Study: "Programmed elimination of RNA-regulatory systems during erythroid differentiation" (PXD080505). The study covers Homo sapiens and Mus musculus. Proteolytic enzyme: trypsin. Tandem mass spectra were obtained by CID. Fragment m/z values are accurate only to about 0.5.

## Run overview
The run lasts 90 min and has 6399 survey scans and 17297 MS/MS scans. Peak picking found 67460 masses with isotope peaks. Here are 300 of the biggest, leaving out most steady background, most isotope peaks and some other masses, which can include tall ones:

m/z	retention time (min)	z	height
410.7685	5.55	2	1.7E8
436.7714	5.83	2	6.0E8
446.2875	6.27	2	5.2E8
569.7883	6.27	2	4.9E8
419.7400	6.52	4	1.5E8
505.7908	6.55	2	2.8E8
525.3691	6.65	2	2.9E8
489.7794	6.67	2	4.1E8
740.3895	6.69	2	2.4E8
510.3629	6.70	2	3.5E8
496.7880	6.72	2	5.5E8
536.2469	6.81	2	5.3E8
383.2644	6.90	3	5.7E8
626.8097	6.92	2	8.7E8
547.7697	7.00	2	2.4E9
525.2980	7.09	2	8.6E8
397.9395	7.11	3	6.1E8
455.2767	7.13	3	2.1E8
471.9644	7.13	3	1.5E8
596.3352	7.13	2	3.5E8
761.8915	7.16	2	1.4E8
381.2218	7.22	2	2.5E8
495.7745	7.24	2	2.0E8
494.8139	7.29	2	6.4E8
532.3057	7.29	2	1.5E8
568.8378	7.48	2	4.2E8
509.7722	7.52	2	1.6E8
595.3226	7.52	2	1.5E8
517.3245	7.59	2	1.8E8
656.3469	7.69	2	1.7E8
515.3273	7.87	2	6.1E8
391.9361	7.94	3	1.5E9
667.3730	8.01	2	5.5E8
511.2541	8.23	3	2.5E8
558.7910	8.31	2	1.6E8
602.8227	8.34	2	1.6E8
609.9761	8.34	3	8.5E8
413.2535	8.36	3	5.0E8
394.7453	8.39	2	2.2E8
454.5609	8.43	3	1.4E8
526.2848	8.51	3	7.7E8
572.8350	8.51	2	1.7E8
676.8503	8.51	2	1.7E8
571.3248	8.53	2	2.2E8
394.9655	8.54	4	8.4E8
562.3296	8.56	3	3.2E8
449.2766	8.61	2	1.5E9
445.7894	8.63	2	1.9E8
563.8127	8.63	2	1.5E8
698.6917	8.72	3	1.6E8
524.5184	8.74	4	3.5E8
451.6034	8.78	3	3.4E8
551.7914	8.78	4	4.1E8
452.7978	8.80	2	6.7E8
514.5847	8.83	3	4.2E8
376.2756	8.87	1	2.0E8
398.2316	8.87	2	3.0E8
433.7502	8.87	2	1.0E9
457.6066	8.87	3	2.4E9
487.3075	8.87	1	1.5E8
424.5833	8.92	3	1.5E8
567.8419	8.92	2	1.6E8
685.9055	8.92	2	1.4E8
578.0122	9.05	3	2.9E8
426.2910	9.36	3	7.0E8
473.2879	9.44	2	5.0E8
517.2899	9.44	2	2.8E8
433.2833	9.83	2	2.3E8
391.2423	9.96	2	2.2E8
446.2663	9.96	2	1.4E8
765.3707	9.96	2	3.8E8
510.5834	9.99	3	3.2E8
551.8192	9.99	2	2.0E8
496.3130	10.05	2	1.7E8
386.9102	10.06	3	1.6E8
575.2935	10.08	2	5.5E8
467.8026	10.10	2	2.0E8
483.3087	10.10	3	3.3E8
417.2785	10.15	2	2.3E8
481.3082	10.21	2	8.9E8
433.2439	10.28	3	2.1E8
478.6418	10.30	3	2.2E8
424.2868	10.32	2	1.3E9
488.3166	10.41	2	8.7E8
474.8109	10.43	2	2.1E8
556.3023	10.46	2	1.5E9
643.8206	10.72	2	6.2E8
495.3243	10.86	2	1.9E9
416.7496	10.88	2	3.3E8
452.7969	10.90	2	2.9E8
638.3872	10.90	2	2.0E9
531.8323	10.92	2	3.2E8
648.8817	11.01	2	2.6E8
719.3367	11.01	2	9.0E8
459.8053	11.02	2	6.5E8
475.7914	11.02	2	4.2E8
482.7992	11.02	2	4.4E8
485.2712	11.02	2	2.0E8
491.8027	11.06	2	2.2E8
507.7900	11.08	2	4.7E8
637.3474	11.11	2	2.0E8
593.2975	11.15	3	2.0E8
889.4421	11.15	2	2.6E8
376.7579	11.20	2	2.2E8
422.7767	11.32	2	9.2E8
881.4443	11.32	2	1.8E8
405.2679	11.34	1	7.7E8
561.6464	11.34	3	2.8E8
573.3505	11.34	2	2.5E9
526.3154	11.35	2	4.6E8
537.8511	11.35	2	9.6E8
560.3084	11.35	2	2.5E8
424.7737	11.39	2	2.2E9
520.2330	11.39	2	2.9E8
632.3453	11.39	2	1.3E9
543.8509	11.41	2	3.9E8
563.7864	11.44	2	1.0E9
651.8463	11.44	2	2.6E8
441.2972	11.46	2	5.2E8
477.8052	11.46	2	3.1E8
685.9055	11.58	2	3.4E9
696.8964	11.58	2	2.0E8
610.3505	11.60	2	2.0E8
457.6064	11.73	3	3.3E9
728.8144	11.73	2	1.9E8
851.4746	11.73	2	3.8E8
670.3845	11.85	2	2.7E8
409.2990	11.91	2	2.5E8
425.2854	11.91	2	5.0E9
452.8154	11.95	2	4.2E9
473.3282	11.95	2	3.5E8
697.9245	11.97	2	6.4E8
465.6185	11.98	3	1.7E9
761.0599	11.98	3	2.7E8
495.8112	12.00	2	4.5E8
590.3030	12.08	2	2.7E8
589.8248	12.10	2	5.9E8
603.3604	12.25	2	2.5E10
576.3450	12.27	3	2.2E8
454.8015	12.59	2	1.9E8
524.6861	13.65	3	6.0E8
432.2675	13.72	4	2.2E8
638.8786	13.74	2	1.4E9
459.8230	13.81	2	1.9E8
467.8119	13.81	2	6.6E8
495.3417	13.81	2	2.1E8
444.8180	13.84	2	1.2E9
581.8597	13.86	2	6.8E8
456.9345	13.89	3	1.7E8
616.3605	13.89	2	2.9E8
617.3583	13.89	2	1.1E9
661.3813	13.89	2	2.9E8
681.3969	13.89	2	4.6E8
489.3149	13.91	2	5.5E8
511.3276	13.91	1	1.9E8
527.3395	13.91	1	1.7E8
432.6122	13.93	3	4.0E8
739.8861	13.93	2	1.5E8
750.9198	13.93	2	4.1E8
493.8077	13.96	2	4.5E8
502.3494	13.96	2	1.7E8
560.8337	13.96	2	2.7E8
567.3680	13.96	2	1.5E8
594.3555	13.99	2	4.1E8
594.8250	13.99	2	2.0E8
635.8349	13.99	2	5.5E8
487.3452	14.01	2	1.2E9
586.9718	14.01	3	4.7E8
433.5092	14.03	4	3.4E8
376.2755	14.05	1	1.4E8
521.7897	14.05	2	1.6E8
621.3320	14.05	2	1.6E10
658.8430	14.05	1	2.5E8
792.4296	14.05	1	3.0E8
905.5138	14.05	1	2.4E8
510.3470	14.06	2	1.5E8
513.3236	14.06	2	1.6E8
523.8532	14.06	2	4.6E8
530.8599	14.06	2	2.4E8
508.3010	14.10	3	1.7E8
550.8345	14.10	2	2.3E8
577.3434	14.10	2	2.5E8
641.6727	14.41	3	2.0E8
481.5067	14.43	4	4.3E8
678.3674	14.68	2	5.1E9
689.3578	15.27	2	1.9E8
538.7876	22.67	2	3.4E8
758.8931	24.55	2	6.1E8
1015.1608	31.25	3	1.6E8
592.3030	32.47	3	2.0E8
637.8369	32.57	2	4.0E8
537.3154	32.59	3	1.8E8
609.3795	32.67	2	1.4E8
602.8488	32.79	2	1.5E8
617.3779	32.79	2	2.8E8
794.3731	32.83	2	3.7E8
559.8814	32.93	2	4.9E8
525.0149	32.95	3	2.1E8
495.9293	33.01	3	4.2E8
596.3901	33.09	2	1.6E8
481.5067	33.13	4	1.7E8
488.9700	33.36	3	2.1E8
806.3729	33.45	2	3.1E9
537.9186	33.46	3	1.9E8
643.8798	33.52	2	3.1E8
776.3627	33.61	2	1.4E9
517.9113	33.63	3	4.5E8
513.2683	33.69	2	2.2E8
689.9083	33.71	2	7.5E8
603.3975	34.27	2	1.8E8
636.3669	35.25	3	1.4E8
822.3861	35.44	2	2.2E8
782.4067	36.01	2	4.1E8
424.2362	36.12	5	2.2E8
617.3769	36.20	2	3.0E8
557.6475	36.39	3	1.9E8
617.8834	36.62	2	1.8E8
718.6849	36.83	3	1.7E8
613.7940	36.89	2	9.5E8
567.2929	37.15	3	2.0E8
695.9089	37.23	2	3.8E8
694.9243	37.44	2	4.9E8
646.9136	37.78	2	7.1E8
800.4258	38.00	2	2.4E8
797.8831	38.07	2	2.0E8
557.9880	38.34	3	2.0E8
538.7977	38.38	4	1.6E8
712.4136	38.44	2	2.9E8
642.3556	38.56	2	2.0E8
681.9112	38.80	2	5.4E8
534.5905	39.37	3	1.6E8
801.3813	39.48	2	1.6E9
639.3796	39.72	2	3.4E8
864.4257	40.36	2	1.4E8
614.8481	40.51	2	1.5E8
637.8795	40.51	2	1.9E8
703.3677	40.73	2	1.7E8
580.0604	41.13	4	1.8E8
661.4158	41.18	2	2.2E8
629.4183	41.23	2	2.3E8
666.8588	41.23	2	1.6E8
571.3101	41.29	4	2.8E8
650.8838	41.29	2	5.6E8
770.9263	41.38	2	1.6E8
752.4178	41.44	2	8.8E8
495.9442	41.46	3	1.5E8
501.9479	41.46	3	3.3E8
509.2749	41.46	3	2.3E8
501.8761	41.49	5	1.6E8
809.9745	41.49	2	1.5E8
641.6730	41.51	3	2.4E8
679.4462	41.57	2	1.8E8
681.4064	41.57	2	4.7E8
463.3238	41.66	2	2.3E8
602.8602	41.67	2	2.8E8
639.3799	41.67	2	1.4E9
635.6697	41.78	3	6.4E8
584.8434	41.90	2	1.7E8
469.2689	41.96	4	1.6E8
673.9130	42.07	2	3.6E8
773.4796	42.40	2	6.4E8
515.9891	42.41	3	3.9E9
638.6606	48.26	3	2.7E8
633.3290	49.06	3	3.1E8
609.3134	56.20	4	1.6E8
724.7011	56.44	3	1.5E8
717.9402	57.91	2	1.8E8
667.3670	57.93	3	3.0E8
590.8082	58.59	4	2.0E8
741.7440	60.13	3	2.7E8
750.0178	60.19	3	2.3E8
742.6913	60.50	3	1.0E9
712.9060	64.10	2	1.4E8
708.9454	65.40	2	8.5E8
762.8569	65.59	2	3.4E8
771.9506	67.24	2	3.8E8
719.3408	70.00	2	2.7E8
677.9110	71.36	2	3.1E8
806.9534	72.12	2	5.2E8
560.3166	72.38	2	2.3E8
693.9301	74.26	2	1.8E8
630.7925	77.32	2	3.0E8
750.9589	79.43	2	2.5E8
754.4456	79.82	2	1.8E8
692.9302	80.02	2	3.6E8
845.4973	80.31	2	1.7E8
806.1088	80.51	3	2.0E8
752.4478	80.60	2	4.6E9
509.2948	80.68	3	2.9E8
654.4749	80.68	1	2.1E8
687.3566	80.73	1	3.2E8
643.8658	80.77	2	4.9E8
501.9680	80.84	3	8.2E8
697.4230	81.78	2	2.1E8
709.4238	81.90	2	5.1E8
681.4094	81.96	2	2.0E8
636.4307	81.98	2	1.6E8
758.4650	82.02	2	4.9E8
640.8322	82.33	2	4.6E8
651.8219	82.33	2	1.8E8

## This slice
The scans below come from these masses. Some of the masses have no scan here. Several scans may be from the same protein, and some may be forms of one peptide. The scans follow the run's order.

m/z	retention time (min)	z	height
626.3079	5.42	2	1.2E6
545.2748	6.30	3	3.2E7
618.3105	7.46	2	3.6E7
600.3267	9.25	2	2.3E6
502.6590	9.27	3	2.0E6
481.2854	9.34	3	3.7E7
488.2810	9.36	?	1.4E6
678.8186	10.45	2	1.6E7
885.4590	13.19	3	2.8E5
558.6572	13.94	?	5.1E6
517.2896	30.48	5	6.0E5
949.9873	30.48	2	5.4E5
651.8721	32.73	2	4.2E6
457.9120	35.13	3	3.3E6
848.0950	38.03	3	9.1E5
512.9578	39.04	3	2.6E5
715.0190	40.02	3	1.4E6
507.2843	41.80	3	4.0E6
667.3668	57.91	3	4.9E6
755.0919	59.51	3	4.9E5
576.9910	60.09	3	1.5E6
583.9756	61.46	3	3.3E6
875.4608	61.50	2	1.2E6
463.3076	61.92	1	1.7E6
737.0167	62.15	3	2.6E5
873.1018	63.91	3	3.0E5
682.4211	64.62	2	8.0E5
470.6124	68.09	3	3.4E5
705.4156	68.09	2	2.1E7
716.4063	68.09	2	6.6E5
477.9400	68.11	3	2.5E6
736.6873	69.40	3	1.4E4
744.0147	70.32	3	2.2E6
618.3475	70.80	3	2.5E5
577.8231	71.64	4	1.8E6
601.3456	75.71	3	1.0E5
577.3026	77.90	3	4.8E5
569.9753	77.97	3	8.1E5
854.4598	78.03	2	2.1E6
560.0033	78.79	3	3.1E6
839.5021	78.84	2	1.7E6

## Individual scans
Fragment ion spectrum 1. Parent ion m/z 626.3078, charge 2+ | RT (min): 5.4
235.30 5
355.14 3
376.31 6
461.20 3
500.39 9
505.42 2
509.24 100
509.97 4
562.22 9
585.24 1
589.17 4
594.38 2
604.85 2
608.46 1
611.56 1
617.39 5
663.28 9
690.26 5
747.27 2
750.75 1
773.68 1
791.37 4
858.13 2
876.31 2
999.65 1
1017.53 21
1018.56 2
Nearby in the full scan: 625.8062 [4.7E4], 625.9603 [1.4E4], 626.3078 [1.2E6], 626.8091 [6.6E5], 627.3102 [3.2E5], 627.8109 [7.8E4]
Assignments: 376.31 = y1 +K[+229.1629]; 505.42 = y2 +E; 562.22 = y3 +G; 663.28 = y4 +T; 791.37 = y5 +Q; 1017.53 = y7 +PE; 509.24 = y7++; 235.30 = b2 +SM[+15.9949]; 461.20 = b4 +PE; 589.17 = b5 +Q; 690.26 = b6 +T; 747.27 = b7 +G; 876.31 = b8 +E; 500.39 = y7-H2O++; 858.13 = b8-H2O; 617.39 = precursor-H2O++; 1018.56 = y7 M+1
Candidates, best first:
- SM[+15.9949]PEQTGEK[+229.1629] (prob. 0.99)
Protein: Large ribosomal subunit protein eL30 (Rpl30, P62889)

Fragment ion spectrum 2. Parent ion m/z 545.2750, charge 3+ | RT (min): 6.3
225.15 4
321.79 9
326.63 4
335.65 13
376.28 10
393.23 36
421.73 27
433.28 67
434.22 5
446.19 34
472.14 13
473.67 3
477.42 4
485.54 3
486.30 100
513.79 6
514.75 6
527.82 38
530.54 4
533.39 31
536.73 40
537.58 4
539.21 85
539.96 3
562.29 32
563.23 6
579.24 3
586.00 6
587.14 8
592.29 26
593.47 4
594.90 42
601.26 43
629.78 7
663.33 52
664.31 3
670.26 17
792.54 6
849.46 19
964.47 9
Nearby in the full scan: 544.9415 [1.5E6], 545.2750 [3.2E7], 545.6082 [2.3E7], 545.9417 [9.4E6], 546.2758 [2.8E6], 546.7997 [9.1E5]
Assignments: 376.28 = y1 +K[+229.1629]; 433.28 = y2 +G; 562.29 = y3 +E; 663.33 = y4 +T; 792.54 = y5 +E; 849.46 = y6 +G; 964.47 = y7 +D; 594.90 = y9++ +SH; 446.19 = b2 +[+229.1629]-TD; 533.39 = b3 +S; 670.26 = b4 +H; 335.65 = b4++; 393.23 = b5++ +D; 421.73 = b6++ +G; 486.30 = b7++ +E; 536.73 = b8++ +T; 601.26 = b9++ +E; 629.78 = b10++ +G; 527.82 = b8-H2O++; 592.29 = b9-H2O++; 539.21 = precursor-H2O+++; 434.22 = y2 M+1; 563.23 = y3 M+1; 664.31 = y4 M+1
Candidates, best first:
- [+229.1629]-TDSHDGETEGK[+229.1629] (prob. 0.99)
Protein: Docking protein 1 (Dok1, P97465)

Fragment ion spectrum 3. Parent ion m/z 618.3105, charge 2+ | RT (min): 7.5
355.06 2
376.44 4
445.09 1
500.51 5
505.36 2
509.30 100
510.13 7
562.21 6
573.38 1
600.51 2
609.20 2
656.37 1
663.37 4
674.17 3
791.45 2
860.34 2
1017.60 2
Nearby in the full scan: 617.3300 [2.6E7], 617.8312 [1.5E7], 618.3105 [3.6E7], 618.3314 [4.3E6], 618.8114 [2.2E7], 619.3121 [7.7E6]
Compared with scan 1, this peptide measures about 15.99 Da lighter. The peaks in common include scan 1's y1, y2, y3, y4 and y7++. Moved by the same mass: scan 1's b6 to 674.17, b8 to 860.34.
Assignments: 376.44 = y1 +K[+229.1629]; 505.36 = y2 +E; 562.21 = y3 +G; 663.37 = y4 +T; 509.30 = y7++ +PEQ; 674.17 = b6; 860.34 = b8 +GE; 500.51 = y7-H2O++
Candidates, best first:
- SMPEQTGEK[+229.1629] (prob. 0.99)
Protein: Large ribosomal subunit protein eL30 (Rpl30, P62889)

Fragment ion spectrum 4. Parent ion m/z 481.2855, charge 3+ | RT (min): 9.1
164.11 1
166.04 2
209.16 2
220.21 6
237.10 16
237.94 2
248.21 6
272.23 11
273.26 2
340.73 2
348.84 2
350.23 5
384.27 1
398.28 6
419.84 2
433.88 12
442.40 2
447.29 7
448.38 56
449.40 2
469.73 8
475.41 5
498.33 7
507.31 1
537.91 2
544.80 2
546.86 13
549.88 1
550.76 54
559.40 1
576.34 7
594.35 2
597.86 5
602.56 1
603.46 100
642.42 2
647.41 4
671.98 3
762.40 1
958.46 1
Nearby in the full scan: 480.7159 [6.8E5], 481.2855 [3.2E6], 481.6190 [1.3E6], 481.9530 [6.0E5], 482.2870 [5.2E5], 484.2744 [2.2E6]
Assignments: 448.38 = b6++
Candidates, best first:
- [+229.1629]-TEVAEHAVK[+229.1629] (prob. 0.70)
Protein: Factor VII-activating protease (Habp2, Q8K0D2), if the peptide is right

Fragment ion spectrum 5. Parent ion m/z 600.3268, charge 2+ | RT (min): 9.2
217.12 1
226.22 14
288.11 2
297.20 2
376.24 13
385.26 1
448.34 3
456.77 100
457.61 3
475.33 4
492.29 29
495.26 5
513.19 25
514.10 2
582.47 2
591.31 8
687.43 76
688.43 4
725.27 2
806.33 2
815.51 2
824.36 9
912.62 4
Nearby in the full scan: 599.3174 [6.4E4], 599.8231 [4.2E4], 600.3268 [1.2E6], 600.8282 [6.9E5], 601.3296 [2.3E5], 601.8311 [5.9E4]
Assignments: 376.24 = y1 +K[+229.1629]; 475.33 = y2 +V; 687.43 = y4 +PD; 815.51 = y5 +Q; 912.62 = y6 +P; 456.77 = y6++; 492.29 = y7++ +A; 217.12 = b2 +TD; 288.11 = b3 +A; 385.26 = b4 +P; 513.19 = b5 +Q; 725.27 = b7 +PD; 824.36 = b8 +V; 495.26 = b5-H2O; 806.33 = b8-H2O; 591.31 = precursor-H2O++; 514.10 = b5 M+1; 688.43 = y4 M+1
Candidates, best first:
- TDAPQPDVK[+229.1629] (prob. 0.99)
Protein: Calnexin (Canx, P35564)

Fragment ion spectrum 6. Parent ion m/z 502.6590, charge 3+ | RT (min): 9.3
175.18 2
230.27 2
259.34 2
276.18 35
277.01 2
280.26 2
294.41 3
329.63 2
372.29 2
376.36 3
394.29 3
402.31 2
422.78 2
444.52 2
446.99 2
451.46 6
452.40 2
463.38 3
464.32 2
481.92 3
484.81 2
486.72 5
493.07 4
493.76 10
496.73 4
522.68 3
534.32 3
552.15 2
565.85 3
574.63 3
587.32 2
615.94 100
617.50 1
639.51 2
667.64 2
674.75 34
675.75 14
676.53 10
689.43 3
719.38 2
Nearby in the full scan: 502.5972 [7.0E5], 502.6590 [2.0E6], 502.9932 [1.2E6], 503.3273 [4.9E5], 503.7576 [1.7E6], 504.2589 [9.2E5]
Assignments: 376.36 = y1 +K[+229.1629]; 719.38 = y4 +NTQ; 674.75 = b2 +[+229.1629]-K[+229.1629]S; 565.85 = b6++; 493.76 = b5-NH3++; 675.75 = b2 M+1
Candidates, best first:
- [+229.1629]-K[+229.1629]SLNTQK[+229.1629] (prob. 0.50)
Protein: Cilia- and flagella-associated protein 74 (CFAP74, Q9C0B2, Homo sapiens), if the peptide is right

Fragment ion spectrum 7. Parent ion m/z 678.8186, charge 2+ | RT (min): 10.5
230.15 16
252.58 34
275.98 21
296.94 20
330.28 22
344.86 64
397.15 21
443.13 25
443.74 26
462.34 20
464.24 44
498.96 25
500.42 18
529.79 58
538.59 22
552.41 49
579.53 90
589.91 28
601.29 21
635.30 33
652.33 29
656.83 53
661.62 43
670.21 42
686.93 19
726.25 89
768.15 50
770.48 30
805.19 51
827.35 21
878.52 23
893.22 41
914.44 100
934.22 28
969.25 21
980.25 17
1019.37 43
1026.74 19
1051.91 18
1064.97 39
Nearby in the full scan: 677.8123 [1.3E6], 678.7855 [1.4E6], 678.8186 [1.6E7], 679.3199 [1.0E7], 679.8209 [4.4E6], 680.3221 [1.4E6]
Assignments: 275.98 = y2 +TR; 464.24 = y4 +ST; 579.53 = y5 +D; 726.25 = y6 +M[+15.9949]; 827.35 = y7 +T; 914.44 = y8 +S; 330.28 = b3 +TDL; 443.13 = b4 +L; 893.22 = b8; 980.25 = b9 +S; 670.21 = precursor-H2O++
Candidates, best first:
- TDLLSTM[+15.9949]DSTTR (prob. 0.99)
Protein: 5-aminolevulinate synthase, erythroid-specific, mitochondrial (Alas2, P08680)

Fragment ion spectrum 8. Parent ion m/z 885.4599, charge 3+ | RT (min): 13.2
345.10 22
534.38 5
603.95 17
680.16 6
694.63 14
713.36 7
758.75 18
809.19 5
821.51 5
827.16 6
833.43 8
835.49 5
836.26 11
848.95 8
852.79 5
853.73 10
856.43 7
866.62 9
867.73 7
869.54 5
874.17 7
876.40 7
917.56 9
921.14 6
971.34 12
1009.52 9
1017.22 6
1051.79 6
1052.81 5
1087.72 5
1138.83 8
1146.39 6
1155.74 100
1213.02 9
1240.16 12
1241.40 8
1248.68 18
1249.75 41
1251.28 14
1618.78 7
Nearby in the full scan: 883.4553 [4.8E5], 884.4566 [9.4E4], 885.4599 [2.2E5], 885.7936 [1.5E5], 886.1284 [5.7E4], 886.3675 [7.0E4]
Assignments: 534.38 = y3 +ASK[+229.1629]; 821.51 = y6 +EAS; 1009.52 = y8 +ST; 1138.83 = y9 +E; 856.43 = y12++ +SK[+229.1629]E; 921.14 = y13++ +E; 971.34 = y14++ +T; 1155.74 = y18++; 345.10 = b1 +[+229.1629]-D; 713.36 = b5; 694.63 = b9++; 758.75 = b10++ +E; 917.56 = b13++ +EST; 1087.72 = b17-H2O++
Candidates, best first:
- [+229.1629]-DPAAETESK[+229.1629]EESTEASASK[+229.1629] (prob. 0.99)
Protein: Signal peptide peptidase (Hm13, Q9D8V0)

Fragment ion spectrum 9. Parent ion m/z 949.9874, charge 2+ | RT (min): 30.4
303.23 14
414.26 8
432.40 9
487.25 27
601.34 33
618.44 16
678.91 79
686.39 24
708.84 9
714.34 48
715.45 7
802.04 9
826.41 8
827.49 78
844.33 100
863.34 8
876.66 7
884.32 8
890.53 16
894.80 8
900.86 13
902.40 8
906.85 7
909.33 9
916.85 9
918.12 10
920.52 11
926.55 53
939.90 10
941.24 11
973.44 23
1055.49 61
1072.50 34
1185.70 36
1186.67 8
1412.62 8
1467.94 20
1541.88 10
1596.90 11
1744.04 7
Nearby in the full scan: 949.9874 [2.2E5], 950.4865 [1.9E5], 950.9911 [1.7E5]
Assignments: 303.23 = y2 +QR; 432.40 = y3 +E; 618.44 = y5 +AD; 844.33 = y7 +PE; 973.44 = y8 +E; 1072.50 = y9 +V; 1185.70 = y10 +L; 1412.62 = y12 +NI; 1541.88 = y13 +E; 487.25 = b2 +[+229.1629]-QE; 601.34 = b3 +N; 714.34 = b4 +I; 827.49 = b5 +L; 926.55 = b6 +V; 1055.49 = b7 +E; 1467.94 = b11; 1596.90 = b12 +E; 414.26 = y3-H2O; 826.41 = y7-H2O; 909.33 = b6-NH3; 686.39 = a4; 941.24 = precursor-H2O++; 715.45 = b4 M+1; 1186.67 = y10 M+1
Candidates, best first:
- [+229.1629]-QENILVEPEADEQR (prob. 0.99)
Protein: DNA replication complex GINS protein SLD5 (Gins4, Q99LZ3)

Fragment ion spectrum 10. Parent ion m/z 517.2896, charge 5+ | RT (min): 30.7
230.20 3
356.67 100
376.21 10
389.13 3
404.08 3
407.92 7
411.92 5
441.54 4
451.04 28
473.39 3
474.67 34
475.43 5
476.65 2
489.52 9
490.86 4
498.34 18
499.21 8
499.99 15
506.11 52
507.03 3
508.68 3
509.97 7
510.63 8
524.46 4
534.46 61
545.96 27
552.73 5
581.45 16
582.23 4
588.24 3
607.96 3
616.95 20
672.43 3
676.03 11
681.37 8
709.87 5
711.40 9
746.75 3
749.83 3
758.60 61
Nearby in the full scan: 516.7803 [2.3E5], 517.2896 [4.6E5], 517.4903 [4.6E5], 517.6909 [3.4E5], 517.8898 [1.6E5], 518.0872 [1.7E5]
Assignments: 376.21 = y1 +K[+229.1629]; 489.52 = y2 +I; 510.63 = y6++; 545.96 = y7++ +A; 581.45 = y8++ +A; 616.95 = y9++ +A; 681.37 = y10++ +E; 709.87 = y11++ +G; 758.60 = y12++ +P; 506.11 = y12+++; 534.46 = b5++; 676.03 = b8++ +PGE; 711.40 = b9++ +A; 474.67 = b9+++; 498.34 = b10+++ +A
Candidates, best first:
- [+229.1629]-LHDK[+229.1629]DPGEAAATYEHIK[+229.1629] (prob. 0.99)
Protein: Dehydrogenase/reductase SDR family member 11 (Dhrs11, Q3U0B3)

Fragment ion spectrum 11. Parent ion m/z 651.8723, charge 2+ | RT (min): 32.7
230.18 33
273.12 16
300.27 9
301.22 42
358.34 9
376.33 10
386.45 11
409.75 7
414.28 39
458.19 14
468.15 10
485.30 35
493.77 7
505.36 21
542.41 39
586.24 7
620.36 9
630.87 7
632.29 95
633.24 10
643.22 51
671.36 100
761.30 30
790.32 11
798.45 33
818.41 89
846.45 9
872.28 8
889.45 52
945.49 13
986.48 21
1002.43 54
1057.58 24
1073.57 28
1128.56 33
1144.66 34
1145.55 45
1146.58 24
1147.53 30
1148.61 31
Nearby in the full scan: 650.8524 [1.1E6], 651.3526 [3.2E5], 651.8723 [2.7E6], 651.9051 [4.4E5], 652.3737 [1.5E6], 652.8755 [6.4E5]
Assignments: 485.30 = y5; 632.29 = y6 +F; 761.30 = y7 +E; 889.45 = y8 +Q; 1002.43 = y9 +L; 301.22 = b1 +[+229.1629]-A; 414.28 = b2 +L; 542.41 = b3 +Q; 671.36 = b4 +E; 818.41 = b5 +F; 986.48 = b7 +PA; 1057.58 = b8 +A; 1128.56 = b9 +A; 468.15 = y5-NH3; 872.28 = y8-NH3; 273.12 = a1; 643.22 = precursor-H2O++; 633.24 = y6 M+1
Candidates, best first:
- [+229.1629]-ALQEFPAAAR (prob. 0.99)
Protein: Bifunctional peptidase and (3S)-lysyl hydroxylase Jmjd7 (Jmjd7, P0C872)

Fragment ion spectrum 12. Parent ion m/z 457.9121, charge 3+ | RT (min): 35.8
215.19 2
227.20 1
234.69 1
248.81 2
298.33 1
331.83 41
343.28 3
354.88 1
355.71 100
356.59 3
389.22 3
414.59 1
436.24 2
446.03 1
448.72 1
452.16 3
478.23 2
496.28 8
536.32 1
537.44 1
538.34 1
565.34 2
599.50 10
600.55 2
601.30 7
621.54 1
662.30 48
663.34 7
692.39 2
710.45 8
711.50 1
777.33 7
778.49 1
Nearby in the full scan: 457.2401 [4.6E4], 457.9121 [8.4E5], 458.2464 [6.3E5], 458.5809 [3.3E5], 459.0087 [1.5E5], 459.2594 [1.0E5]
Assignments: 662.30 = y5; 331.83 = y5++; 710.45 = b5; 355.71 = b5++; 599.50 = b9++; 452.16 = precursor-H2O+++; 663.34 = y5 M+1; 711.50 = b5 M+1
Candidates, best first:
- [+229.1629]-AAQLPWEDGR (prob. 0.70)
Protein: Beta-1,4-galactosyltransferase 7 (B4galt7, Q8R087), if the peptide is right

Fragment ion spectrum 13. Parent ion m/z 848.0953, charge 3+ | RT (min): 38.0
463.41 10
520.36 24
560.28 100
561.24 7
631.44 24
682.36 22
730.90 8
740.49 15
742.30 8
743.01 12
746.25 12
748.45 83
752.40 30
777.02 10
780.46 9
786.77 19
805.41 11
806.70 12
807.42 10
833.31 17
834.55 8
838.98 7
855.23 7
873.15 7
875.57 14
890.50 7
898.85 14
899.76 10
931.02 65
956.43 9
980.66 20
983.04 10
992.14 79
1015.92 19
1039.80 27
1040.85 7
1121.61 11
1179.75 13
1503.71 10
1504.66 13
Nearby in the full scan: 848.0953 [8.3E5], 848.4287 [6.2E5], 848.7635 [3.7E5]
Assignments: 463.41 = y2 +SK[+229.1629]; 560.28 = y3 +P; 631.44 = y4 +A; 746.25 = y5 +D; 875.57 = y6 +E; 1503.71 = y11; 752.40 = y11++; 931.02 = y12++ +K[+229.1629]; 980.66 = y13++ +V; 1015.92 = y14++ +A; 748.45 = y16+++ +PD; 1179.75 = y17++ +D; 786.77 = y17+++; 682.36 = b7; 1039.80 = b8 +K[+229.1629]; 520.36 = b8++; 777.02 = b12++; 898.85 = b14++ +DE; 956.43 = b15++ +D; 992.14 = b16++ +A; 983.04 = b16-H2O++; 561.24 = y3 M+1; 1040.85 = b8 M+1
Candidates, best first:
- IADPDAVK[+229.1629]PDDWDEDAPSK[+229.1629] (prob. 0.99)
Protein: Calnexin (Canx, P35564)

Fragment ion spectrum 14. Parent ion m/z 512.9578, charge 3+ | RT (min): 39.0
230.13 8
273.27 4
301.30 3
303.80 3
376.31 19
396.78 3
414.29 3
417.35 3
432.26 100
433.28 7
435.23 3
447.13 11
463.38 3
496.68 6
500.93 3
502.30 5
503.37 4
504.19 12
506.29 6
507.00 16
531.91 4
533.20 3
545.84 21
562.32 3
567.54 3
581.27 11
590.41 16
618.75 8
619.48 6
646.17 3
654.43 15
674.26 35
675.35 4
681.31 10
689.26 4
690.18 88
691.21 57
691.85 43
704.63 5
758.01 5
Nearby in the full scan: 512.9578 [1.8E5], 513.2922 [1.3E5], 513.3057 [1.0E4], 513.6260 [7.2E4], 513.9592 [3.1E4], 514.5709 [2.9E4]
Assignments: nothing assigned
Candidates, best first: no confident match

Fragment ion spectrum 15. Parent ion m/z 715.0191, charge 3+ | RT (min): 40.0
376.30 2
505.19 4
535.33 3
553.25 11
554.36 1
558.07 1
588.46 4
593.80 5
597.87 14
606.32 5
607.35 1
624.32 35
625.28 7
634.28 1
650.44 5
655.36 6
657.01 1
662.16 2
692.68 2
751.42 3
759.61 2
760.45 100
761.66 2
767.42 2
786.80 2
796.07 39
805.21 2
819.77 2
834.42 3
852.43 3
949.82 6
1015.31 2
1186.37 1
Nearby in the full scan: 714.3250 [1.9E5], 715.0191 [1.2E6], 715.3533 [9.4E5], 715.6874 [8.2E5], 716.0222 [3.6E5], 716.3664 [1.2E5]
Assignments: 505.19 = y2 +EK[+229.1629]; 634.28 = y3 +E; 597.87 = y8++; 655.36 = y9++ +D; 760.45 = y11++ +PL; 796.07 = y12++ +A; 852.43 = y13++ +I; 553.25 = b6; 624.32 = b7 +A; 834.42 = b9 +PL; 751.42 = y11-H2O++; 786.80 = y12-H2O++; 535.33 = b6-H2O; 606.32 = b7-H2O; 554.36 = b6 M+1; 607.35 = b7-H2O M+1; 625.28 = b7 M+1
Candidates, best first:
- SSPPAIAPLDPTDSC[+57.0215]EEK[+229.1629] (prob. 0.90)
Protein: Eukaryotic translation initiation factor 2D (Eif2d, Q61211)

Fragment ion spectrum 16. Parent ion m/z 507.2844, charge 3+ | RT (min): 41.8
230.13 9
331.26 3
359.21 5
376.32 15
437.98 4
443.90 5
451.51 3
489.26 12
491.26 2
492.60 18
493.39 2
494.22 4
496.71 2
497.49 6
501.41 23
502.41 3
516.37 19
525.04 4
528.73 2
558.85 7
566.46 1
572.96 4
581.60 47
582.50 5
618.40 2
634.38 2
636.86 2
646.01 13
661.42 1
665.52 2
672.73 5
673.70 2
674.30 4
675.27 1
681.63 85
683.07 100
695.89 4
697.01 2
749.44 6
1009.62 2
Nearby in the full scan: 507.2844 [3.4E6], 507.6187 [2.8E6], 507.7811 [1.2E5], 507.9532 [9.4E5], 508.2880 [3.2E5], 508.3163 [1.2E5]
Assignments: 376.32 = y1 +K[+229.1629]; 489.26 = y2 +L; 443.90 = y5++ +VFE[+21.9819]; 494.22 = y6++ +T; 581.60 = y8++ +SS; 634.38 = b4; 516.37 = b7++ +VFE[+21.9819]; 331.26 = a1; 501.41 = precursor-H2O+++
Candidates, best first:
- [+229.1629]-ESSTVFELK[+229.1629] + a sodium ion in place of a proton (+21.982 Da) (site open) (prob. 0.90)
Protein: Elongin-B (Elob, P62869)

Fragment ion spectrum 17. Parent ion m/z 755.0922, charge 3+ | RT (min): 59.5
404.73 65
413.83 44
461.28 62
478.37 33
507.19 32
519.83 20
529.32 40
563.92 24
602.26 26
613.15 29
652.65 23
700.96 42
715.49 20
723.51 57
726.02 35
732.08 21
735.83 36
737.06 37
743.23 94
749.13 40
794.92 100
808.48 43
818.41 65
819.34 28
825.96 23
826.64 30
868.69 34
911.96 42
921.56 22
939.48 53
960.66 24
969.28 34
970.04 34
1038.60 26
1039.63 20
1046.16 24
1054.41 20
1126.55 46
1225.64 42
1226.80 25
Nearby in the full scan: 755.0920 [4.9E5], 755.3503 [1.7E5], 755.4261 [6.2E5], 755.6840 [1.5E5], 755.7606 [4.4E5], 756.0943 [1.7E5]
Assignments: 602.26 = y6; 818.41 = y8 +SE; 478.37 = y9++ +H; 507.19 = y10++ +G; 1126.55 = y11 +N; 563.92 = y11++; 1225.64 = y12 +V; 613.15 = y12++; 529.32 = b3 +[+229.1629]-AEV; 1038.60 = b8; 519.83 = b8++; 723.51 = b12++; 808.48 = b6-H2O; 921.56 = b7-H2O; 939.48 = b7 or b17++; 749.13 = precursor-H2O+++; 819.34 = y8 M+1; 1039.63 = b8 M+1; 1226.80 = y12 M+1
Candidates, best first:
- [+229.1629]-AEVPVTIVVNGHSEGSALVR (prob. 0.99)
Protein: E3 ubiquitin-protein ligase ZNF598 (Znf598, Q80YR4)

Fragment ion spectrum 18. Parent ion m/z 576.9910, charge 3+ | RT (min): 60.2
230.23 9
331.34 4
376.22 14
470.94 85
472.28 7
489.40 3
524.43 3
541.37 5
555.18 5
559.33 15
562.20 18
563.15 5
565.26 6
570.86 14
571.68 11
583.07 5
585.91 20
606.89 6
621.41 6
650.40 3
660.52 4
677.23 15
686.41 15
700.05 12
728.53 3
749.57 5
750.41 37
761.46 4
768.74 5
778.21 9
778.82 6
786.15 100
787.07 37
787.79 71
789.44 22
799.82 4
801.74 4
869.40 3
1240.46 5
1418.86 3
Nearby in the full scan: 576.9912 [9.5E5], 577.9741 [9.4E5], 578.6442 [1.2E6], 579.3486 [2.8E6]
Assignments: nothing assigned
Candidates, best first: none found

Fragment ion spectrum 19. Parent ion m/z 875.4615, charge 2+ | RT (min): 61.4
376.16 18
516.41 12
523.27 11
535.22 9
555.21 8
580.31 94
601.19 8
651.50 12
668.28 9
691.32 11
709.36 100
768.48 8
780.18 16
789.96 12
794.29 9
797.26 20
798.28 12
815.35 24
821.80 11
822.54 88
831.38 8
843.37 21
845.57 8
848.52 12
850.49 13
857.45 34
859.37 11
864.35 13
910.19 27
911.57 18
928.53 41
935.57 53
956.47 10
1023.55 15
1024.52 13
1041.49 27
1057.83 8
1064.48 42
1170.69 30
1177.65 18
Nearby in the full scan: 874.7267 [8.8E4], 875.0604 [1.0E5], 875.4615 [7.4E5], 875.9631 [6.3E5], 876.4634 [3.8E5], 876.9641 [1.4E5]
Assignments: 376.16 = y1 +K[+229.1629]; 523.27 = y2 +M[+15.9949]; 580.31 = y3 +G; 709.36 = y4 +E; 822.54 = y5 +I; 935.57 = y6 +I; 1064.48 = y7 +E; 1177.65 = y8 +L; 768.48 = y11++ +NDE; 815.35 = b7; 928.53 = b8 +I; 1041.49 = b9 +I; 1170.69 = b10 +E; 691.32 = y4-H2O; 555.21 = b5-H2O; 668.28 = b6-H2O; 797.26 = b7-H2O; 1023.55 = b9-H2O
Candidates, best first:
- TLNDELEIIEGM[+15.9949]K[+229.1629] (prob. 0.99)
Protein: 60 kDa heat shock protein, mitochondrial (Hspd1, P63038)

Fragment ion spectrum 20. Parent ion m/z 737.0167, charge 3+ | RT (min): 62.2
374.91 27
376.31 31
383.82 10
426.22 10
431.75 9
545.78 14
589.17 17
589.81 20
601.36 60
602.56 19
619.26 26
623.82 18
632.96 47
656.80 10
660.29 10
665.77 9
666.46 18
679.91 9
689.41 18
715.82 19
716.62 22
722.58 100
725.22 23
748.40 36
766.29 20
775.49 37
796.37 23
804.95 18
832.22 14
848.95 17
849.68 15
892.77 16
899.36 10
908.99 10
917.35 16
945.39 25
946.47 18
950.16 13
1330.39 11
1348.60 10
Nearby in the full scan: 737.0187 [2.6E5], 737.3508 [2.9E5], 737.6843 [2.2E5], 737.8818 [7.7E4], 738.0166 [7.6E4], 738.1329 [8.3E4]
Assignments: 619.26 = y5; 766.29 = y6 +F; 383.82 = y6++; 666.46 = y10++; 665.77 = b9++; 722.58 = b10++ +L; 796.37 = b11++ +F; 601.36 = y5-H2O; 748.40 = y6-H2O; 426.22 = b2-H2O; 656.80 = b9-H2O++
Candidates, best first:
- [+229.1629]-LTTADFC[+57.0215]EYLFQ[+0.9840]AEDR (prob. 0.45)
Protein: Rho GTPase-activating protein 23 (Arhgap23, Q69ZH9), if the peptide is right

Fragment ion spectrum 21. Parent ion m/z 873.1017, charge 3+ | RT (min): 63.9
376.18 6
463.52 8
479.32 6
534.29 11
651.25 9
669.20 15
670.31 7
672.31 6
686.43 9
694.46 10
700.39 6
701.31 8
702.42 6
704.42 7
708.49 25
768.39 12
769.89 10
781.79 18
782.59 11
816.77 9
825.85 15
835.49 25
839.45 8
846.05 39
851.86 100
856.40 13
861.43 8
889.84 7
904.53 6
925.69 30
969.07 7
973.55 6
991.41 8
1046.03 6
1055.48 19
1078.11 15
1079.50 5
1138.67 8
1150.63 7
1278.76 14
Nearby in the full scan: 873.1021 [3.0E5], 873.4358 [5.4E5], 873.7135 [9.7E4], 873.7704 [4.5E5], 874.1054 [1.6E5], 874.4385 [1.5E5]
Assignments: 376.18 = y1 +K[+229.1629]; 463.52 = y2 +S; 534.29 = y3 +A; 768.39 = y5 +SM[+15.9949]; 839.45 = y6 +A; 1055.48 = y8 +SE; 769.89 = y12++; 973.55 = y15++ +YPF; 672.31 = b4; 835.49 = b5 +Y; 1079.50 = b7 +PF; 1150.63 = b8 +A; 1278.76 = b9 +Q; 708.49 = b10++ +H; 781.79 = b11++ +F; 825.85 = b12++ +S; 889.84 = b13++ +E; 925.69 = b14++ +A; 969.07 = b15++ +S; 1078.11 = b17++ +M[+15.9949]A; 904.53 = a6; 816.77 = b12-H2O++ or b12-NH3++
Candidates, best first:
- [+229.1629]-WANAYPFAQHFSEASM[+15.9949]ASK[+229.1629] (prob. 0.99)
Protein: 5-aminolevulinate synthase, erythroid-specific, mitochondrial (Alas2, P08680)

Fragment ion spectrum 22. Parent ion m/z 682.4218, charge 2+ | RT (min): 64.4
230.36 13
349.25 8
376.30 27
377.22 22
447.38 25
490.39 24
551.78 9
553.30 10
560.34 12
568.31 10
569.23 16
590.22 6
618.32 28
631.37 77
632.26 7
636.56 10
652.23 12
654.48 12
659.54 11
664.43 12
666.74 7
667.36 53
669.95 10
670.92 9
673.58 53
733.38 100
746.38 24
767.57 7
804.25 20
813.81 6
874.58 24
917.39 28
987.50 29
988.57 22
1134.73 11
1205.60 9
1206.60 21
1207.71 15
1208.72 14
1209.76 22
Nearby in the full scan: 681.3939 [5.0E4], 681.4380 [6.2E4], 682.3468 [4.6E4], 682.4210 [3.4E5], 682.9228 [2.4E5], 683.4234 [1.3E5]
Assignments: 376.30 = y1 +K[+229.1629]; 447.38 = y2 +A; 560.34 = y3 +L; 631.37 = y4 +A; 746.38 = y5 +D; 874.58 = y6 +Q; 987.50 = y7 +L; 490.39 = b2 +[+229.1629]-FL; 618.32 = b3 +Q; 733.38 = b4 +D; 804.25 = b5 +A; 917.39 = b6 +L; 349.25 = a1; 590.22 = a3; 673.58 = precursor-H2O++; 632.26 = y4 M+1
Candidates, best first:
- [+229.1629]-FLQDALAK[+229.1629] (prob. 0.99)
Protein: Aspartate--tRNA ligase, mitochondrial (Dars2, Q8BIP0)

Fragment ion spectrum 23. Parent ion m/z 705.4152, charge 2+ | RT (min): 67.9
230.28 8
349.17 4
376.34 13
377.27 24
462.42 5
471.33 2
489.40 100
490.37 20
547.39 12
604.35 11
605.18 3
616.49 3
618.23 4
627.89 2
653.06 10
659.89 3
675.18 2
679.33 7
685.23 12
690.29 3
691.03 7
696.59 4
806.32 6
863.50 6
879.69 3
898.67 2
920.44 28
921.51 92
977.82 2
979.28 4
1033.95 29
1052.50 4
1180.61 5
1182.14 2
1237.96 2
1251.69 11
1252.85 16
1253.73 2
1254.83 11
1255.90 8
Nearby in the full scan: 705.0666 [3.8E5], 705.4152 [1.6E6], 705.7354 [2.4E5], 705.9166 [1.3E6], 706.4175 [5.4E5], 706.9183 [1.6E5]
Assignments: 376.34 = y1 +K[+229.1629]; 489.40 = y2 +I; 604.35 = y3 +D; 863.50 = y5 +C[+57.0215]V; 920.44 = y6 +G; 377.27 = b1 +[+229.1629]-F; 490.37 = b2 +L; 547.39 = b3 +G; 921.51 = b6 +C[+57.0215]VD; 471.33 = y2-H2O; 349.17 = a1; 462.42 = a2; 679.33 = a4; 696.59 = precursor-H2O++; 605.18 = y3 M+1
Candidates, best first:
- [+229.1629]-FLGC[+57.0215]VDIK[+229.1629] (prob. 0.99)
Protein: 26S proteasome non-ATPase regulatory subunit 13 (Psmd13, Q9WVJ2)

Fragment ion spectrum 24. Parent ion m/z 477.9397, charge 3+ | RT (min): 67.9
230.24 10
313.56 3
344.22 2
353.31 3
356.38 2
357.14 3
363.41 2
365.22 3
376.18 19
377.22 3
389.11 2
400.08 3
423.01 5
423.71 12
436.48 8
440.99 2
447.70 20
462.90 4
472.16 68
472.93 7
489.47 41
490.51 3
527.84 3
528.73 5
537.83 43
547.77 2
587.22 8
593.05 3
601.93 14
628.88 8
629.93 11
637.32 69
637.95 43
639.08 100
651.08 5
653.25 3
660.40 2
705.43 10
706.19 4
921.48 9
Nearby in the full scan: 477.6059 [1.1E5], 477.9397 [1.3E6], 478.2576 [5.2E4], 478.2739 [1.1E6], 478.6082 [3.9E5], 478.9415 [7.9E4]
Assignments: 376.18 = y1 +K[+229.1629]; 489.47 = y2 +I; 363.41 = y4++ +VD[+21.9819]
Candidates, best first:
- [+229.1629]-FLGC[+57.0215]VDIK[+229.1629] with a sodium ion in place of a proton (+21.982 Da) (unlocalised) (prob. 0.90)
Protein: 26S proteasome non-ATPase regulatory subunit 13 (Psmd13, Q9WVJ2)

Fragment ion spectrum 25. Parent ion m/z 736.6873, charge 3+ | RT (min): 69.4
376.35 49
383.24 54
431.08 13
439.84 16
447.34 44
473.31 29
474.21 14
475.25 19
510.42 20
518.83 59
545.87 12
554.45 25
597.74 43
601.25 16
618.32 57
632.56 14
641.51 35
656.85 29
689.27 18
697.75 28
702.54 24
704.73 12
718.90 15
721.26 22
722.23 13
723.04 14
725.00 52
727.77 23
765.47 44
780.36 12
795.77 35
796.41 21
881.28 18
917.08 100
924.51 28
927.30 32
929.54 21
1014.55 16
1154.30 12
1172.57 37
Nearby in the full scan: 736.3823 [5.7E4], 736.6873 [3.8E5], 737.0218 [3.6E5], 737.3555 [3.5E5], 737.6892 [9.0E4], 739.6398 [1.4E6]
Assignments: 618.32 = y5; 765.47 = y6 +F; 383.24 = y6++; 795.77 = b11++; 601.25 = y5-NH3; 924.51 = y15-H2O++; 439.84 = y7++ or b6++; 656.85 = b9-H2O++ or y10-H2O++
Candidates, best first:
- [+229.1629]-LTTADFC[+57.0215]EYLFQAEDR (prob. 0.90)
Protein: Rho GTPase-activating protein 23 (Arhgap23, Q69ZH9)

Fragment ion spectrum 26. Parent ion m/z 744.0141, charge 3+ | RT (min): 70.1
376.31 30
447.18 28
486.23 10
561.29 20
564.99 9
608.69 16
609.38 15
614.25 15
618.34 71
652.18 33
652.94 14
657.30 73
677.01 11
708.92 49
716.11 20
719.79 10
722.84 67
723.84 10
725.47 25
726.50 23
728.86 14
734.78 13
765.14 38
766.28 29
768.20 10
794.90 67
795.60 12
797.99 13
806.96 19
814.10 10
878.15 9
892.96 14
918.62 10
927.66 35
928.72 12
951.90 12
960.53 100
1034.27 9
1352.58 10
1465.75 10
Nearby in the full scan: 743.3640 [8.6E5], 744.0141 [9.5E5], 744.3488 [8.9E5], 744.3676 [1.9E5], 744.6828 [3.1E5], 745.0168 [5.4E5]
Assignments: 618.34 = y5; 765.14 = y6 +F; 1465.75 = b10; 806.96 = b11++ +F; 797.99 = b11-H2O++; 677.01 = y10++ or b9++; 1352.58 = y10 or b9
Candidates, best first:
- [+229.1629]-LTTADFC[+57.0215]EYLFQAEDR, carrying a sodium ion in place of a proton (+21.982 Da) at an undetermined site (prob. 0.35)
- [+229.1629]-C[+57.0215]GTGSDVGELFLNGQMC[+57.0215]R (prob. 0.05)
Protein: Rho GTPase-activating protein 23 (Arhgap23, Q69ZH9), if the peptide is right

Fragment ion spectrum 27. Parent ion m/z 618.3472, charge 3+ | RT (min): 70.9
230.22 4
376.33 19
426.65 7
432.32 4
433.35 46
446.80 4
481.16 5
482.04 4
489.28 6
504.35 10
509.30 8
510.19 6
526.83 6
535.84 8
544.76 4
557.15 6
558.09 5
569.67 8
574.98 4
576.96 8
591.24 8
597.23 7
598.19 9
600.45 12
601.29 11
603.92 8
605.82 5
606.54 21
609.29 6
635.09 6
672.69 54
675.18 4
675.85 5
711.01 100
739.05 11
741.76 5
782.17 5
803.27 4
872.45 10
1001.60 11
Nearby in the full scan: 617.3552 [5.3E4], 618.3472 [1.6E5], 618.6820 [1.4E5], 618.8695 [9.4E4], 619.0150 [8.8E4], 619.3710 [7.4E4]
Assignments: 376.33 = y1 +K[+229.1629]; 433.35 = y2 +G; 504.35 = y3 +A; 872.45 = b6; 1001.60 = b7 +E; 544.76 = b8++ +S; 711.01 = b11++ +M[+15.9949]NA; 600.45 = y4-H2O; 535.84 = b8-H2O++
Candidates, best first:
- [+229.1629]-LLLATMESM[+15.9949]NAGK[+229.1629] (prob. 0.98)
Protein: Aldehyde dehydrogenase, cytosolic 1 (Aldh1a7, O35945)

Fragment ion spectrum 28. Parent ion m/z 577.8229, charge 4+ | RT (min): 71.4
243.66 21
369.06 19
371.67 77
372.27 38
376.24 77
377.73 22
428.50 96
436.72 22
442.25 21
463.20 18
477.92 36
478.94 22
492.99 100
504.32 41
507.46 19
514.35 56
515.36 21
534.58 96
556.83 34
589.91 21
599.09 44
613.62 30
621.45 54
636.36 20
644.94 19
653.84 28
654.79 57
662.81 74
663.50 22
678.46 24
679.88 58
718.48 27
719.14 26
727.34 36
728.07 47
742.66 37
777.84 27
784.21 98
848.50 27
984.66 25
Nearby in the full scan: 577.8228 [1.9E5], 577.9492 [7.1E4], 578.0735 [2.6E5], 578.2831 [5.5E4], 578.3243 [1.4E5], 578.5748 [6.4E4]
Assignments: 376.24 = y1 +K[+229.1629]; 504.32 = y2 +Q; 377.73 = y4++ +LH; 477.92 = y6++ +AE; 534.58 = y7++ +L; 599.09 = y8++ +E; 662.81 = y9++ +Q; 727.34 = y10++ +E; 784.21 = y11++ +L; 848.50 = y12++ +E; 644.94 = y14+++ +HV; 514.35 = b2 +[+229.1629]-FH; 371.67 = b4++ +VE; 428.50 = b5++ +L; 984.66 = b6 +E; 492.99 = b6++; 556.83 = b7++ +Q; 621.45 = b8++ +E; 777.84 = b11++ +LAE; 589.91 = y8-H2O++; 718.48 = y10-H2O++; 442.25 = y5++ or y9+++; 515.36 = b2 M+1
Candidates, best first:
- [+229.1629]-FHVELEQELAELHQK[+229.1629] (prob. 0.99)
Protein: 5-aminolevulinate synthase, erythroid-specific, mitochondrial (Alas2, P08680)

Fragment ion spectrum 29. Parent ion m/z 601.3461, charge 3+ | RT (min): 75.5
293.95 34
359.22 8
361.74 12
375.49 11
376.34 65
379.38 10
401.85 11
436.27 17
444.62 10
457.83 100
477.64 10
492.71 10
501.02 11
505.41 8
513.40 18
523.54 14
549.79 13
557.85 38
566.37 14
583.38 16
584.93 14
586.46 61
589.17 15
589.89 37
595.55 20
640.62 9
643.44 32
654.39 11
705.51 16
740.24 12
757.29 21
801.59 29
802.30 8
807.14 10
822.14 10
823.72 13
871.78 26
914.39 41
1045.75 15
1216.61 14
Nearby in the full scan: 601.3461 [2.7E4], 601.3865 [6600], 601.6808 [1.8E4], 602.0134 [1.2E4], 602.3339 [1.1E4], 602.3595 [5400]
Assignments: 376.34 = y1 +K[+229.1629]; 586.46 = y3 +PI; 643.44 = y4 +G; 757.29 = y5 +N; 379.38 = y5++; 444.62 = y6++ +M; 801.59 = b6; 914.39 = b7 +L; 457.83 = b7++; 1045.75 = b8 +M; 523.54 = b8++; 359.22 = y1-NH3; 293.95 = y3++ or b4++; 1216.61 = b10 or y9; 595.55 = precursor-H2O+++
Candidates, best first:
- [+229.1629]-GDALSQLMNGPIK[+229.1629] (prob. 0.99)
Protein: Retinoid-inducible serine carboxypeptidase (Scpep1, Q920A5)

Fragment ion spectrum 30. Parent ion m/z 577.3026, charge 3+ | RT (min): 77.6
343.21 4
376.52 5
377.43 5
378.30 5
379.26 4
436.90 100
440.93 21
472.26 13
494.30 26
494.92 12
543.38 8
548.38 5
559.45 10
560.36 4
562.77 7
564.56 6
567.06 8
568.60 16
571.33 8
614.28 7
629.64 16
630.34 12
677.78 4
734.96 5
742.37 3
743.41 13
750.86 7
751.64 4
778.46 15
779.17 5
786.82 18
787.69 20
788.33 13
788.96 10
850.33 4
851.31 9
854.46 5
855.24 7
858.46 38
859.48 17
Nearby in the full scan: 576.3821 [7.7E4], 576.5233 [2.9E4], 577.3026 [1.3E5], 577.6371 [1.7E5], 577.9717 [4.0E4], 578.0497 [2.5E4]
Assignments: 850.33 = y7; 494.30 = y8++ +D[+21.9819]; 629.64 = y11++ +AAE; 343.21 = b1 +[+229.1629]-L; 472.26 = b2 +E; 543.38 = b3 +A; 743.41 = b5 +AE; 440.93 = b6++ +D[+21.9819]; 734.96 = b11++; 778.46 = b12++ +S; 571.33 = precursor-H2O+++
Candidates, best first:
- [+229.1629]-LEAAEDIAYQLSR + a sodium ion in place of a proton (+21.982 Da) (site open) (prob. 0.90)
Protein: Prohibitin 1 (Phb1, P67778)

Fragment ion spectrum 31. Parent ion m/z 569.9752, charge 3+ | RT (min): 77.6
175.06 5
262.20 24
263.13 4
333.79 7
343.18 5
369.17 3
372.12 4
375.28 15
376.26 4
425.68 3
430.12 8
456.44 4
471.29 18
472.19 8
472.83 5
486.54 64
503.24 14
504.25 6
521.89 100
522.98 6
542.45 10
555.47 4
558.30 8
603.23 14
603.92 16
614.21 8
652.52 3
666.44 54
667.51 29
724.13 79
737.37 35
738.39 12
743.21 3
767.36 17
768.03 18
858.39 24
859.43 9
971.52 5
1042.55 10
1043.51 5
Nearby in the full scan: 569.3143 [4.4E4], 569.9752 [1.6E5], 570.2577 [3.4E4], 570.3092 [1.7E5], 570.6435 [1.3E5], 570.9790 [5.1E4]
Against scan 30, this peptide measures about 21.98 Da lighter. Recurring here: scan 30's b1 and b5. Shifted by that mass, divided by the ion's charge: that scan's b11++ to 724.13, b12++ to 767.36.
Assignments: 175.06 = y1 +R; 262.20 = y2 +S; 375.28 = y3 +L; 503.24 = y4 +Q; 666.44 = y5 +Y; 333.79 = y5++; 737.37 = y6 +A; 369.17 = y6++; 425.68 = y7++ +I; 343.18 = b1 +[+229.1629]-L; 614.21 = b4 +EAA; 743.21 = b5 +E; 858.39 = b6 +D; 971.52 = b7 +I; 486.54 = b7++; 1042.55 = b8 +A; 521.89 = b8++; 603.23 = b9++ +Y; 724.13 = b11++ +QL; 767.36 = b12++ +S; 376.26 = y3 M+1; 504.25 = y4 M+1; 738.39 = y6 M+1; 859.43 = b6 M+1; 1043.51 = b8 M+1
Candidates, best first:
- [+229.1629]-LEAAEDIAYQLSR (prob. 0.99)
Protein: Prohibitin 1 (Phb1, P67778)

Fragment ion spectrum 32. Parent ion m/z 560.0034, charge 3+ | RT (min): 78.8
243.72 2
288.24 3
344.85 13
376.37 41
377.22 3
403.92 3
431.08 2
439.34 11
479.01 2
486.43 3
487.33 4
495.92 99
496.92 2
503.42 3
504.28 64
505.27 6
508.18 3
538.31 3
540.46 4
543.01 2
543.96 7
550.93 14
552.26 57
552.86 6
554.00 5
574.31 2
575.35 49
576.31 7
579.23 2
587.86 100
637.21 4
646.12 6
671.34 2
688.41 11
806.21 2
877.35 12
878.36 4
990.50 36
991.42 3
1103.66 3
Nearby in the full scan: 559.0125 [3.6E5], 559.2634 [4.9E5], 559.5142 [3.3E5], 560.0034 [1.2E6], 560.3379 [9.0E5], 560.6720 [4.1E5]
Assignments: 376.37 = y1 +K[+229.1629]; 504.28 = y2 +Q; 575.35 = y3 +A; 288.24 = y3++; 688.41 = y4 +L; 344.85 = y4++; 377.22 = b1 +[+229.1629]-F; 403.92 = b5++; 877.35 = b6 +A; 439.34 = b6++; 990.50 = b7 +L; 495.92 = b7++; 1103.66 = b8 +L; 552.26 = b8++; 587.86 = b9++ +A; 505.27 = y2 M+1; 576.31 = y3 M+1; 878.36 = b6 M+1; 991.42 = b7 M+1
Candidates, best first:
- [+229.1629]-FSLNDALLAQK[+229.1629] (prob. 0.99)
Protein: GTP-binding protein (Ifi47, Q61635)

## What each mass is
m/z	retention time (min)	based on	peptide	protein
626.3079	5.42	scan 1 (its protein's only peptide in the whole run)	SM[+15.9949]PEQTGEK[+229.1629]	Rpl30 (rests on one peptide)
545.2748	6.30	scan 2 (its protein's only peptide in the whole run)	[+229.1629]-TDSHDGETEGK[+229.1629]	Dok1 (rests on one peptide)
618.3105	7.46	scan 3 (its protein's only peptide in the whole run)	SMPEQTGEK[+229.1629]	Rpl30 (rests on one peptide)
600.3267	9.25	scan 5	TDAPQPDVK[+229.1629]	Canx
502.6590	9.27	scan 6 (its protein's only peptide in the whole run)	[+229.1629]-K[+229.1629]SLNTQK[+229.1629] (uncertain)	CFAP74, if the peptide is right (rests on one peptide)
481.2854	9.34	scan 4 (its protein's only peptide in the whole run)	[+229.1629]-TEVAEHAVK[+229.1629] (uncertain)	Habp2, if the peptide is right (rests on one peptide)
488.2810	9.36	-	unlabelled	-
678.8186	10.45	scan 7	TDLLSTM[+15.9949]DSTTR	Alas2
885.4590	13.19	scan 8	[+229.1629]-DPAAETESK[+229.1629]EESTEASASK[+229.1629]	Hm13
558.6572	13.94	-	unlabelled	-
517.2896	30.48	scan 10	[+229.1629]-LHDK[+229.1629]DPGEAAATYEHIK[+229.1629]	Dhrs11
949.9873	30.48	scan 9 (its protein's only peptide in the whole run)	[+229.1629]-QENILVEPEADEQR	Gins4 (rests on one peptide)
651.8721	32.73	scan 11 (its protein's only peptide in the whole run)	[+229.1629]-ALQEFPAAAR	Jmjd7 (rests on one peptide)
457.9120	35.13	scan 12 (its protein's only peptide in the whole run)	[+229.1629]-AAQLPWEDGR (uncertain)	B4galt7, if the peptide is right (rests on one peptide)
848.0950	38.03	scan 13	IADPDAVK[+229.1629]PDDWDEDAPSK[+229.1629]	Canx
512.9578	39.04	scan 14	unlabelled	-
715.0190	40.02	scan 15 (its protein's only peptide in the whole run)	SSPPAIAPLDPTDSC[+57.0215]EEK[+229.1629]	Eif2d (rests on one peptide)
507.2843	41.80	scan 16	[+229.1629]-ESSTVFELK[+229.1629] with a sodium ion in place of a proton (+21.982 Da); the site is not settled	Elob
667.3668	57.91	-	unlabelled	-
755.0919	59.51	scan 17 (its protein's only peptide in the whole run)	[+229.1629]-AEVPVTIVVNGHSEGSALVR	Znf598 (rests on one peptide)
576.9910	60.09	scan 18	unlabelled	-
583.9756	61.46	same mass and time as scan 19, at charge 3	TLNDELEIIEGM[+15.9949]K[+229.1629]	Hspd1
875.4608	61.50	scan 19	TLNDELEIIEGM[+15.9949]K[+229.1629]	Hspd1
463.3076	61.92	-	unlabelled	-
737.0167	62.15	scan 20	[+229.1629]-LTTADFC[+57.0215]EYLFQ[+0.9840]AEDR (only a guess)	Arhgap23, if the peptide is right
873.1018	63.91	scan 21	[+229.1629]-WANAYPFAQHFSEASM[+15.9949]ASK[+229.1629]	Alas2
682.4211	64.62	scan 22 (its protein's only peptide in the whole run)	[+229.1629]-FLQDALAK[+229.1629]	Dars2 (rests on one peptide)
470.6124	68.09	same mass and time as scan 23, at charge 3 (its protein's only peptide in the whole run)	[+229.1629]-FLGC[+57.0215]VDIK[+229.1629]	Psmd13 (rests on one peptide)
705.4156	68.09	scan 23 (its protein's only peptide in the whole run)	[+229.1629]-FLGC[+57.0215]VDIK[+229.1629]	Psmd13 (rests on one peptide)
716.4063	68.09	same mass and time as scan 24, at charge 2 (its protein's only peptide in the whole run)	[+229.1629]-FLGC[+57.0215]VDIK[+229.1629] with a sodium ion in place of a proton (+21.982 Da) (unlocalised)	Psmd13 (rests on one peptide)
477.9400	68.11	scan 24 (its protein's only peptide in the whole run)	[+229.1629]-FLGC[+57.0215]VDIK[+229.1629], carrying a sodium ion in place of a proton (+21.982 Da) at an undetermined site	Psmd13 (rests on one peptide)
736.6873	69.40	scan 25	[+229.1629]-LTTADFC[+57.0215]EYLFQAEDR	Arhgap23
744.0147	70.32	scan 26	[+229.1629]-LTTADFC[+57.0215]EYLFQAEDR + a sodium ion in place of a proton (+21.982 Da) (site open) (only a guess)	Arhgap23, if the peptide is right
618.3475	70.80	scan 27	[+229.1629]-LLLATMESM[+15.9949]NAGK[+229.1629]	Aldh1a7
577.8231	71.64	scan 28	[+229.1629]-FHVELEQELAELHQK[+229.1629]	Alas2
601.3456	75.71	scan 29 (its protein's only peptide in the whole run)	[+229.1629]-GDALSQLMNGPIK[+229.1629]	Scpep1 (rests on one peptide)
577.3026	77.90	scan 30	[+229.1629]-LEAAEDIAYQLSR with a sodium ion in place of a proton (+21.982 Da); the site is not settled	Phb1
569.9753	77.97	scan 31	[+229.1629]-LEAAEDIAYQLSR	Phb1
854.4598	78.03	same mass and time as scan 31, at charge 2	[+229.1629]-LEAAEDIAYQLSR	Phb1
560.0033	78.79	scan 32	[+229.1629]-FSLNDALLAQK[+229.1629]	Ifi47
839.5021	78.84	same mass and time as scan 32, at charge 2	[+229.1629]-FSLNDALLAQK[+229.1629]	Ifi47

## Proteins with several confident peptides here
- Scans 5 and 13: 2 peptides of Calnexin (Canx, P35564). These scans cover residues 294-312 and 518-526 of its 591 residues.
- Scans 7, 21 and 28: 3 peptides of 5-aminolevulinate synthase, erythroid-specific, mitochondrial (Alas2, P08680). These scans cover residues 101-112, 171-189 and 235-249 of its 587 residues.